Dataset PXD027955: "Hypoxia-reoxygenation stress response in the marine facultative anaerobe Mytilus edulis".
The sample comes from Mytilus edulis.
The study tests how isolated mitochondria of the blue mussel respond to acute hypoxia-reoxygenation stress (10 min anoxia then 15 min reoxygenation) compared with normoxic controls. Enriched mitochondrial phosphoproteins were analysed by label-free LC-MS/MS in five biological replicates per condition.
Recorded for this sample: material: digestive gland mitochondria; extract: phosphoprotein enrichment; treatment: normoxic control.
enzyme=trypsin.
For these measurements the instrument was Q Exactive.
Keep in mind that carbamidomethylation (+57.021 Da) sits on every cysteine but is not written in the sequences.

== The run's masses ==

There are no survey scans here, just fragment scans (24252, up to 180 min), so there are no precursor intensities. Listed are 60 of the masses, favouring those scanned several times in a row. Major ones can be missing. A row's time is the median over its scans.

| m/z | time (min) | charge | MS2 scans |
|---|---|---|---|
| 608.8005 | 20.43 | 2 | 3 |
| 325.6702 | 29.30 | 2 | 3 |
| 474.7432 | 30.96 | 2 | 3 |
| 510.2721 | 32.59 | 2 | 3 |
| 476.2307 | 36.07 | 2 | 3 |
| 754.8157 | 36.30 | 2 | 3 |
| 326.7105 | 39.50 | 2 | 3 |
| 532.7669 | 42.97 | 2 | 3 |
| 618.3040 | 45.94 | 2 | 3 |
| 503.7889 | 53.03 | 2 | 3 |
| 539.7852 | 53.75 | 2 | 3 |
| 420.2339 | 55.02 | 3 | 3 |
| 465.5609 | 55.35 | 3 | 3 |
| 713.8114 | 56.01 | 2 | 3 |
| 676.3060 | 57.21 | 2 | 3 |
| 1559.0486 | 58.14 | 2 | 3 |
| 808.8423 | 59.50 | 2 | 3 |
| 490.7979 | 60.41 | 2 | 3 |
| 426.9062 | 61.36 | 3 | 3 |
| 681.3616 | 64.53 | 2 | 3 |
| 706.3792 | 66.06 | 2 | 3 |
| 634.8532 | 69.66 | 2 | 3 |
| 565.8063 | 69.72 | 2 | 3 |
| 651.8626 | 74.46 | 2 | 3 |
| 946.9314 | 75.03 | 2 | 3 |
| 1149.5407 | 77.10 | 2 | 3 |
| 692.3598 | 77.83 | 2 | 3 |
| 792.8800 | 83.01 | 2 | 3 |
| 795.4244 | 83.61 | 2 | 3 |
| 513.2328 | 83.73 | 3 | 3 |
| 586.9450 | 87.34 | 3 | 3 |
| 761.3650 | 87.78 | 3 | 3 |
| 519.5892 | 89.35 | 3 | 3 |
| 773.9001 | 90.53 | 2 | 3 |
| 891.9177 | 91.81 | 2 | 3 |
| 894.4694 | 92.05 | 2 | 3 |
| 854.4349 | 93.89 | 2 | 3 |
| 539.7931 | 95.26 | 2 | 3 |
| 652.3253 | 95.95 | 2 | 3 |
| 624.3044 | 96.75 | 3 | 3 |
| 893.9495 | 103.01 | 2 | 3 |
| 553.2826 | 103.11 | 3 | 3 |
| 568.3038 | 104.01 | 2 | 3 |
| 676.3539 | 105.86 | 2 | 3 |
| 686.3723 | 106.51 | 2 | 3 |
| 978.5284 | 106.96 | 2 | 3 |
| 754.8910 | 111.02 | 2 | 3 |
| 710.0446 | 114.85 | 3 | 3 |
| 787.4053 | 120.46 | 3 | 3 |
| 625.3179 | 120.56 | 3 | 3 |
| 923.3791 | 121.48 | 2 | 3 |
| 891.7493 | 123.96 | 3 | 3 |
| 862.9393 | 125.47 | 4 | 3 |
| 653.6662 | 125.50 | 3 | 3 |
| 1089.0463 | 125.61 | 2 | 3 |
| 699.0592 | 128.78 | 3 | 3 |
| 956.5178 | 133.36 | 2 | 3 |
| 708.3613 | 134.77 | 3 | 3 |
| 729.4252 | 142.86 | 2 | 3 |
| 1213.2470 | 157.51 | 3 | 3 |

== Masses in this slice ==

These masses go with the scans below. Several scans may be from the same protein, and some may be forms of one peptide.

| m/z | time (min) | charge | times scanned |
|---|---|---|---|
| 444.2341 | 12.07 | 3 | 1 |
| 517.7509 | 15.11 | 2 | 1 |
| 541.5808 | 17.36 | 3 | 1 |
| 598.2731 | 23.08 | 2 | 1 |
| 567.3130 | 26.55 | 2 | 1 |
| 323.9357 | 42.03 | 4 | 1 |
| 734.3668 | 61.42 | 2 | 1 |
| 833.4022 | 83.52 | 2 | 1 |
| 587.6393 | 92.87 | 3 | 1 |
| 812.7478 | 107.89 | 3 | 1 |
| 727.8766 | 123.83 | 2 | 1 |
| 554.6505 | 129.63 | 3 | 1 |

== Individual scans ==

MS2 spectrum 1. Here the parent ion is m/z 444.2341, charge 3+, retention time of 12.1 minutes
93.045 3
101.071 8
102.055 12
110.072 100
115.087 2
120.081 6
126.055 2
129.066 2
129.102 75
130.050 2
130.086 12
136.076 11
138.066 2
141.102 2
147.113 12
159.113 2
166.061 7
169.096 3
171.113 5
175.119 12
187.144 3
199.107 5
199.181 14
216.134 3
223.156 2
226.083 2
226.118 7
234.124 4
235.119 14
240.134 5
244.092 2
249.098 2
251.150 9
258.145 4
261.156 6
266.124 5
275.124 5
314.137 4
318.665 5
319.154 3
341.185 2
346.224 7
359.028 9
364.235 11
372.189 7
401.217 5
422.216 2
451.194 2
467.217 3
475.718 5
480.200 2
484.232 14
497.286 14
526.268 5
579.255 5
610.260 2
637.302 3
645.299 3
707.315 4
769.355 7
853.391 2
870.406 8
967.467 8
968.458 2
Possible sequences:
#1 LLHPTDQHQNK 0.98
Protein: CYFIP (MEDL_13095, A0A8S3QUP6)
Explained peaks: [(101.071, "immonium Q"), (110.072, "immonium H"), (129.102, "y1-H2O"), (130.086, "y1-NH3"), (147.113, "y1"), (171.113, "internal PT-CO"), (199.107, "internal PT"), (199.181, "a2"), (223.156, "internal LH-CO"), (235.119, "internal HP"), (244.092, "internal DQ"), (251.150, "internal LH"), (261.156, "y2"), (266.124, "internal QH"), (314.137, "internal PTD"), (319.154, "y5-NH3++"), (346.224, "b3-H2O"), (364.235, "b3"), (372.189, "y3-NH3"), (451.194, "internal HPTD"), (475.718, "y8-NH3++"), (484.232, "y8++"), (526.268, "y4"), (579.255, "internal PTDQH"), (637.302, "y5-NH3"), (707.315, "internal PTDQHQ"), (769.355, "y6"), (853.391, "y7-NH3"), (870.406, "y7"), (967.467, "y8")]

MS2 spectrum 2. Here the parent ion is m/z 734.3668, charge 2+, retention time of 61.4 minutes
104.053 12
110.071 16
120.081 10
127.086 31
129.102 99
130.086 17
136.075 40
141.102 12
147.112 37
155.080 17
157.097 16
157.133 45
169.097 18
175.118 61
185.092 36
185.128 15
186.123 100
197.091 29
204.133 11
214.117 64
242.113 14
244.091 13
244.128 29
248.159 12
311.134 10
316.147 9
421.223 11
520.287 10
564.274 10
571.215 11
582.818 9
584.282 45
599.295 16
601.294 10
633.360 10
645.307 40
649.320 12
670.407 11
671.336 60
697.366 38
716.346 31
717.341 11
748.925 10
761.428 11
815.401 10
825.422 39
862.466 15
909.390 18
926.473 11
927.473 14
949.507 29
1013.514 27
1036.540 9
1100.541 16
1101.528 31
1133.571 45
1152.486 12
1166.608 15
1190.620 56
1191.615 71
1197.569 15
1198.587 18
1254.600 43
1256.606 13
Possible sequences:
#1 NVGPSSTQLYM(+15.99)VR 0.99
Protein: CYFIP (MEDL_13095, A0A8S3QUP6)
Explained peaks: [(104.053, "immonium M"), (136.075, "immonium Y"), (175.118, "y1"), (186.123, "a2"), (197.091, "b2-NH3"), (214.117, "b2"), (242.113, "internal GPS"), (421.223, "y3"), (520.287, "y4-CH4SO"), (584.282, "y4"), (599.295, "y10++"), (697.366, "y5"), (761.428, "y6-CH4SO"), (825.422, "y6"), (926.473, "y7"), (949.507, "y8-CH4SO"), (1013.514, "y8"), (1036.540, "y9-CH4SO"), (1100.541, "y9"), (1197.569, "y10"), (1254.600, "y11")]

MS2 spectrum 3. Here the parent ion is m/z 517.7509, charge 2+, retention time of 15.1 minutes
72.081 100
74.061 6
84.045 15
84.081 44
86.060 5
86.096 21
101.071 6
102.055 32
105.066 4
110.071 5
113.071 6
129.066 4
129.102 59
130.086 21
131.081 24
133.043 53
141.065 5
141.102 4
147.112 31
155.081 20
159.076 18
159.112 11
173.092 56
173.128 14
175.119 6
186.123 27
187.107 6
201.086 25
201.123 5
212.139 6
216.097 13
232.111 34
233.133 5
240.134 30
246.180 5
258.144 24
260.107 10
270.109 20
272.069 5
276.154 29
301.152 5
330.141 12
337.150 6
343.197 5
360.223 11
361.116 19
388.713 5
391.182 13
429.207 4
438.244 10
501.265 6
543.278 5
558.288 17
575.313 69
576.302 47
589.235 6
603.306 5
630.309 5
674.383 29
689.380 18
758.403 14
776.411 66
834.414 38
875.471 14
Possible sequences:
#1 AECVSQNVK 0.99
Protein: CYFIP (MEDL_13095, A0A8S3QUP6)
Explained peaks: [(72.081, "immonium V"), (84.045, "immonium E-H2O"), (84.081, "immonium K-NH3"), (101.071, "immonium Q"), (102.055, "immonium E"), (129.102, "y1-H2O"), (130.086, "y1-NH3"), (133.043, "immonium C(cam)"), (147.112, "y1"), (173.092, "a2"), (201.086, "b2"), (246.180, "y2"), (330.141, "internal SQN"), (343.197, "y3-NH3"), (360.223, "y3"), (361.116, "b3"), (429.207, "internal VSQN"), (558.288, "y5-NH3"), (575.313, "y5"), (674.383, "y6"), (834.414, "y7")]
Likely interfering peptide: GTVSLGKDEK, charge 2, m/z 517.28; its peaks: b2 159.076, b3 258.144, y2 276.154, y3 391.182, y5 576.302, y6 689.380, b8 758.403, y7 776.411

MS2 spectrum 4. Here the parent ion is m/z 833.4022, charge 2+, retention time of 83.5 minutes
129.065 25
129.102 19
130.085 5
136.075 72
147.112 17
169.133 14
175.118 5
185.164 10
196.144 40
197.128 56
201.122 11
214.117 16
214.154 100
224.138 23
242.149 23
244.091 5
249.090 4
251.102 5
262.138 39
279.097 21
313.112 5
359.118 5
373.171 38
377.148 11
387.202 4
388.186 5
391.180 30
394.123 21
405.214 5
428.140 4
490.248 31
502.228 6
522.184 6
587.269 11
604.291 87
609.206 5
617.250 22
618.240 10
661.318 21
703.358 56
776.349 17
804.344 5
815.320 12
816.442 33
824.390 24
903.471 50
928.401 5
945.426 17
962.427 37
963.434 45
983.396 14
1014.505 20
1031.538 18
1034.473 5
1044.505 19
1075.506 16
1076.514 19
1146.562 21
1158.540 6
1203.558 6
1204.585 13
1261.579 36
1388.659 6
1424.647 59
Possible sequences:
#1 QIYDDQSLVNVEDK 0.99
Protein: Phosphoenolpyruvate phosphomutase (P56839)
Explained peaks: [(129.102, "y1-H2O"), (130.085, "y1-NH3"), (136.075, "immonium Y"), (147.112, "y1"), (201.122, "internal SL"), (214.117, "internal VN"), (214.154, "a2"), (224.138, "b2-H2O"), (242.149, "b2"), (244.091, "internal DQ"), (251.102, "internal YD-CO"), (262.138, "y2"), (279.097, "internal YD"), (359.118, "internal DDQ"), (373.171, "y3-H2O"), (387.202, "b3-H2O"), (388.186, "b3-NH3"), (391.180, "y3"), (394.123, "internal YDD"), (405.214, "b3"), (490.248, "y4"), (502.228, "b4-H2O"), (522.184, "internal YDDQ"), (587.269, "y5-NH3"), (604.291, "y5"), (617.250, "b5-H2O"), (618.240, "b5-NH3"), (703.358, "y6"), (816.442, "y7"), (824.390, "parent-H2O++"), (903.471, "y8"), (945.426, "b8-H2O"), (963.434, "b8"), (1014.505, "y9-NH3"), (1031.538, "y9"), (1146.562, "y10"), (1158.540, "b10-H2O"), (1261.579, "y11"), (1424.647, "y12")]

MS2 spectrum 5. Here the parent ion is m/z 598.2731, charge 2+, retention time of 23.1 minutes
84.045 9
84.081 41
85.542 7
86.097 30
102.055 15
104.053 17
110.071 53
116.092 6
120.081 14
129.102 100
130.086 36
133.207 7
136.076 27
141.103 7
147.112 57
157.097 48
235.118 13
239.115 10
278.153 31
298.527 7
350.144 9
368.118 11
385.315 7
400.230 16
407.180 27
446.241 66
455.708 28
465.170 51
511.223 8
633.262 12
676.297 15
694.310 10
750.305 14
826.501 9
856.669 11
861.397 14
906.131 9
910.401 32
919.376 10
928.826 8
Possible sequences:
#1 GVEPHDDPAMK 0.99
Protein: CYFIP (MEDL_13095, A0A8S3QUP6)
Explained peaks: [(84.045, "immonium E-H2O"), (84.081, "immonium K-NH3"), (102.055, "immonium E"), (104.053, "immonium M"), (110.071, "immonium H"), (129.102, "a2"), (130.086, "y1-NH3"), (147.112, "y1"), (157.097, "b2"), (235.118, "internal PH"), (278.153, "y2"), (350.144, "internal PHD"), (368.118, "internal HDD"), (407.180, "y7++"), (446.241, "y4"), (455.708, "y8++"), (465.170, "internal PHDD"), (511.223, "y9-H2O++"), (633.262, "internal PHDDPA"), (676.297, "y6"), (750.305, "b7"), (910.401, "y8")]

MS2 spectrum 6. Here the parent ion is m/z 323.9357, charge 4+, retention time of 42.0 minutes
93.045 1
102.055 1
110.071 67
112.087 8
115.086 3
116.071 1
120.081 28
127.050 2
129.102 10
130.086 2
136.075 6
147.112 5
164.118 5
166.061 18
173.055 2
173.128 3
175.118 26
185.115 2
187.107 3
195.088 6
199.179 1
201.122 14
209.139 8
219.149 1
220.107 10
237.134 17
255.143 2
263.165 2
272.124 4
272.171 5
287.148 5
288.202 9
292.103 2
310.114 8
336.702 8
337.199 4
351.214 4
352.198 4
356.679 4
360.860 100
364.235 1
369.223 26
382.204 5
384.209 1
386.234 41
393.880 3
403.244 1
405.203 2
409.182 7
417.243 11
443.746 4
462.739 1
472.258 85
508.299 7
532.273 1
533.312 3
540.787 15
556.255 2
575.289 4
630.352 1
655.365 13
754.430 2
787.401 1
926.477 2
Possible sequences:
#1 LVHGDVFRPPR 0.99
Protein: Transmembrane 9 superfamily member (MEDL_65422, A0A8S3V8G7)
Explained peaks: [(110.071, "immonium H"), (112.087, "immonium R-NH3"), (120.081, "immonium F"), (173.055, "internal GD"), (175.118, "y1"), (185.115, "y3++"), (195.088, "internal HG"), (209.139, "internal VH-CO"), (237.134, "internal VH"), (255.143, "y2-NH3"), (263.165, "y4++"), (272.124, "internal GDV"), (272.171, "y2"), (310.114, "internal HGD"), (336.702, "y5++"), (351.214, "y3-H2O"), (352.198, "y3-NH3"), (360.860, "y9+++"), (369.223, "y3"), (386.234, "y6++"), (393.880, "y10+++"), (403.244, "internal VFR"), (409.182, "internal VHGD"), (443.746, "y7++"), (472.258, "y8++"), (508.299, "y4-NH3"), (532.273, "y9-NH3++"), (540.787, "y9++"), (655.365, "y5-NH3"), (754.430, "y6-NH3"), (926.477, "y8-NH3")]

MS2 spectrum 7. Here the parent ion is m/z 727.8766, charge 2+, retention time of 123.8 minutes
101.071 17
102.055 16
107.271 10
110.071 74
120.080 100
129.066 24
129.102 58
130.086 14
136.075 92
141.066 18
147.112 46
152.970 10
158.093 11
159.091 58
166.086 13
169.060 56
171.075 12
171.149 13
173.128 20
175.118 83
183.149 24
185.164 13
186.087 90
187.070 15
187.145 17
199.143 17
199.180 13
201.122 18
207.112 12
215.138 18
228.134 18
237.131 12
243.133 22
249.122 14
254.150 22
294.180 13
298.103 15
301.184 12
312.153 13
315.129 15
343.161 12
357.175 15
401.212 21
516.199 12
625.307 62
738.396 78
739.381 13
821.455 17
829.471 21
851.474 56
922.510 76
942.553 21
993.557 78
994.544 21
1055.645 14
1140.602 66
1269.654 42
Possible sequences:
#1 GQEFAAILYTWR 0.99
Protein: CYFIP (MEDL_13095, A0A8S3QUP6)
Explained peaks: [(101.071, "immonium Q"), (102.055, "immonium E"), (120.080, "immonium F"), (136.075, "immonium Y"), (158.093, "a2"), (159.091, "immonium W"), (169.060, "b2-NH3"), (175.118, "y1"), (186.087, "b2"), (298.103, "b3-NH3"), (315.129, "b3"), (625.307, "y4"), (738.396, "y5"), (851.474, "y6"), (922.510, "y7"), (993.557, "y8"), (1269.654, "y10")]

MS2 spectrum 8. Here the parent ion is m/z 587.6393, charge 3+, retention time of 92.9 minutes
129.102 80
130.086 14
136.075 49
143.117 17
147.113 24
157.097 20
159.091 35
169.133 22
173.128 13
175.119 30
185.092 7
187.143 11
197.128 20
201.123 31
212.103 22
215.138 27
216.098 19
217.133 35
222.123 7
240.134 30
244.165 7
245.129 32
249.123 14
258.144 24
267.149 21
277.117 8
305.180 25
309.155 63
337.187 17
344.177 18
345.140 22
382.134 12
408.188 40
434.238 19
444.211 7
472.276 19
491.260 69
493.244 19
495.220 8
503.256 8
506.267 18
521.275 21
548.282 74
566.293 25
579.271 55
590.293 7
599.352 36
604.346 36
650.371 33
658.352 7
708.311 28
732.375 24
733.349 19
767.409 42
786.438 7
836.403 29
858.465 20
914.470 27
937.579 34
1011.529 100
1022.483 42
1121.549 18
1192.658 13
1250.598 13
Possible sequences:
#1 EKPPNPSPFYIWGTK 0.99
Protein: CYFIP (MEDL_13095, A0A8S3QUP6)
Explained peaks: [(129.102, "y1-H2O"), (130.086, "y1-NH3"), (136.075, "immonium Y"), (147.113, "y1"), (159.091, "immonium W"), (240.134, "b2-H2O"), (258.144, "b2"), (305.180, "y3"), (309.155, "internal PPN"), (337.187, "b3-H2O"), (408.188, "internal PFY"), (434.238, "b4-H2O"), (491.260, "y4"), (493.244, "internal PPNPS"), (495.220, "internal SPFY"), (506.267, "y8++"), (521.275, "internal PFYI"), (548.282, "b5-H2O"), (566.293, "b5"), (590.293, "internal PPNPSP"), (604.346, "y5"), (733.349, "b7-NH3"), (767.409, "y6"), (914.470, "y7"), (1011.529, "y8")]

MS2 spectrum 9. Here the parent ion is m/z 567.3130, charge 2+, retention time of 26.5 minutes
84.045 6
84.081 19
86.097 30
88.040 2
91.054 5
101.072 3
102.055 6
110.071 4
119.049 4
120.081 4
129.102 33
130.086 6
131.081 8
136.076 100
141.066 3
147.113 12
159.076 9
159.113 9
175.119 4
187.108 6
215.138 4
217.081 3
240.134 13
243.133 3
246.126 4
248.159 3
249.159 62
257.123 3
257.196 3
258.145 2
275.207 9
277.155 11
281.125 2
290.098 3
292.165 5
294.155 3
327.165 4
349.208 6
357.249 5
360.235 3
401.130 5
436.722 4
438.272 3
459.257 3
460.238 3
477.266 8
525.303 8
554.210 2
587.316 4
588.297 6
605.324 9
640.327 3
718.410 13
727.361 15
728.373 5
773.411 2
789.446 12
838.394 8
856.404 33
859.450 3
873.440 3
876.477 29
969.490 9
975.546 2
Possible sequences:
#1 ASVSAIQQTTK 0.99
Protein: Phosphoenolpyruvate phosphomutase (P56839)
Explained peaks: [(84.045, "immonium Q-NH3"), (84.081, "immonium K-NH3"), (86.097, "immonium L/I"), (101.072, "immonium Q"), (129.102, "y1-H2O"), (130.086, "y1-NH3"), (131.081, "a2"), (141.066, "b2-H2O"), (147.113, "y1"), (159.076, "b2"), (240.134, "b3-H2O"), (248.159, "y2"), (258.145, "b3"), (327.165, "b4-H2O"), (349.208, "y3"), (459.257, "y4-H2O"), (460.238, "y4-NH3"), (477.266, "y4"), (587.316, "y5-H2O"), (588.297, "y5-NH3"), (605.324, "y5"), (640.327, "b7-NH3"), (718.410, "y6"), (789.446, "y7"), (859.450, "y8-NH3"), (876.477, "y8"), (969.490, "b10-H2O"), (975.546, "y9")]

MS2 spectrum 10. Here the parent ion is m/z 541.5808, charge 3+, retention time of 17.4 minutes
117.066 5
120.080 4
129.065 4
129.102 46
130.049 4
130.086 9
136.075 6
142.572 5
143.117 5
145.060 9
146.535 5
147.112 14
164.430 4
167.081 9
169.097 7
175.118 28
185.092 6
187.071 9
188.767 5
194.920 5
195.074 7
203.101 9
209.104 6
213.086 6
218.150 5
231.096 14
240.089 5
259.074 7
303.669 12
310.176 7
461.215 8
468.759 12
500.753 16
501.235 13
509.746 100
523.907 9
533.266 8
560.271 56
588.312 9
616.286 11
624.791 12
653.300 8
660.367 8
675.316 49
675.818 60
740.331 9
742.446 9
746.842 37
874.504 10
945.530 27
Possible sequences:
#1 SGETETPAEDTSSRR 0.99
Protein: Uncharacterized protein (MEDL_13136, A0A8S3QTW6)
Explained peaks: [(117.066, "a2"), (145.060, "b2"), (169.097, "internal PA"), (175.118, "y1"), (187.071, "internal GE"), (203.101, "internal ET-CO"), (213.086, "internal ET-H2O"), (231.096, "internal ET"), (303.669, "y5++"), (501.235, "y9-NH3++"), (509.746, "y9++"), (560.271, "y10++"), (624.791, "y11++"), (675.316, "y12++"), (675.818, "y12++ 13C")]

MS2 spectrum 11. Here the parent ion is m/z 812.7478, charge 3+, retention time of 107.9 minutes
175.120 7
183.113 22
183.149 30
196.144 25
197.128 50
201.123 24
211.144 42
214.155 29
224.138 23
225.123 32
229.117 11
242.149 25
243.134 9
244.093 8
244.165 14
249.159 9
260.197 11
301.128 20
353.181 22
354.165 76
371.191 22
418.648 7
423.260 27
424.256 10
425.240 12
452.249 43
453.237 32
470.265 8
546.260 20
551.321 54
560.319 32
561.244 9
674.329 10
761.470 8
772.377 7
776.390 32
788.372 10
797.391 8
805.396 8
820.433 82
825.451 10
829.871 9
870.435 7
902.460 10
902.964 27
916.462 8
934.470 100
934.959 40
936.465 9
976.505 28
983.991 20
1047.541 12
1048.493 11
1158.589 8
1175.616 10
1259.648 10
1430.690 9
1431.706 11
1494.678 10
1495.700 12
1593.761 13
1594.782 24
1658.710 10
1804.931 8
Possible sequences:
#1 QLEVVPLYGDM(+15.99)QINPYHYIK 0.99
Protein: CYFIP (MEDL_13095, A0A8S3QUP6)
Explained peaks: [(183.149, "internal PL-CO"), (197.128, "internal VP"), (201.123, "internal EV-CO"), (211.144, "internal PL"), (214.155, "a2"), (224.138, "b2-H2O"), (225.123, "b2-NH3"), (229.117, "internal EV"), (242.149, "b2"), (243.134, "internal LE"), (260.197, "y2"), (301.128, "internal YH"), (353.181, "b3-H2O"), (354.165, "b3-NH3"), (371.191, "b3"), (423.260, "y3"), (425.240, "internal EVVP"), (452.249, "b4-H2O"), (453.237, "b4-NH3"), (470.265, "b4"), (551.321, "b5-H2O"), (560.319, "y4"), (561.244, "internal PYHY"), (674.329, "internal PYHYI"), (820.433, "y6"), (934.470, "y7"), (983.991, "y16++"), (1158.589, "y9-NH3"), (1175.616, "y9"), (1593.761, "y13-CH4SO")]

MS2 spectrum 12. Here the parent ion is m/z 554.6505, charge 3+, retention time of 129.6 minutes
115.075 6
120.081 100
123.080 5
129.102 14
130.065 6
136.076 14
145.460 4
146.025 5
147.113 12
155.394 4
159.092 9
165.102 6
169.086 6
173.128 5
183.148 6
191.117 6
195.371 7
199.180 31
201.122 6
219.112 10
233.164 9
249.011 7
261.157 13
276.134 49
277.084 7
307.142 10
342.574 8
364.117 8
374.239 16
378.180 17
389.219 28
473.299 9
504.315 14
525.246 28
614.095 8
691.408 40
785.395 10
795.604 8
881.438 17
Possible sequences:
#1 FQILNNQIFAVLNK 0.99
Protein: CYFIP (MEDL_13095, A0A8S3QUP6)
Explained peaks: [(120.081, "immonium F"), (129.102, "y1-H2O"), (147.113, "y1"), (191.117, "internal FA-CO"), (219.112, "internal FA"), (261.157, "y2"), (276.134, "b2"), (374.239, "y3"), (389.219, "b3"), (691.408, "y6")]

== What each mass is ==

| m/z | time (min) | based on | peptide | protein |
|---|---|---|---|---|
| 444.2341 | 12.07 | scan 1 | LLHPTDQHQNK | CYFIP (A0A8S3QUP6) |
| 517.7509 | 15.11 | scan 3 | AECVSQNVK | CYFIP (A0A8S3QUP6) |
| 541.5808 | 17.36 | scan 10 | SGETETPAEDTSSRR | Uncharacterized protein (A0A8S3QTW6) |
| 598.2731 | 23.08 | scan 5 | GVEPHDDPAMK | CYFIP (A0A8S3QUP6) |
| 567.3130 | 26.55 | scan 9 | ASVSAIQQTTK | Phosphoenolpyruvate phosphomutase (P56839) |
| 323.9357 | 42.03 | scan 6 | LVHGDVFRPPR | Transmembrane 9 superfamily member (A0A8S3V8G7) |
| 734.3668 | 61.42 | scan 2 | NVGPSSTQLYM(+15.99)VR | CYFIP (A0A8S3QUP6) |
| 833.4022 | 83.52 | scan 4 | QIYDDQSLVNVEDK | Phosphoenolpyruvate phosphomutase (P56839) |
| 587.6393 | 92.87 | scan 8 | EKPPNPSPFYIWGTK | CYFIP (A0A8S3QUP6) |
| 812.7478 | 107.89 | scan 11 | QLEVVPLYGDM(+15.99)QINPYHYIK | CYFIP (A0A8S3QUP6) |
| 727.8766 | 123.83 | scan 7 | GQEFAAILYTWR | CYFIP (A0A8S3QUP6) |
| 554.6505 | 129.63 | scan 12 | FQILNNQIFAVLNK | CYFIP (A0A8S3QUP6) |

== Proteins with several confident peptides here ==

- Scans 1, 2, 3, 5, 7, 8, 11 and 12: 8 peptides of CYFIP (MEDL_13095, A0A8S3QUP6). These scans cover residues 387-398, 698-717, 809-819, 917-927, 943-955, 1063-1071, 1212-1226 and 1554-1567 of its 1597 residues.
- Scans 4 and 9: 2 peptides of Phosphoenolpyruvate phosphomutase (P56839). These scans cover residues 244-268 of its 295 residues.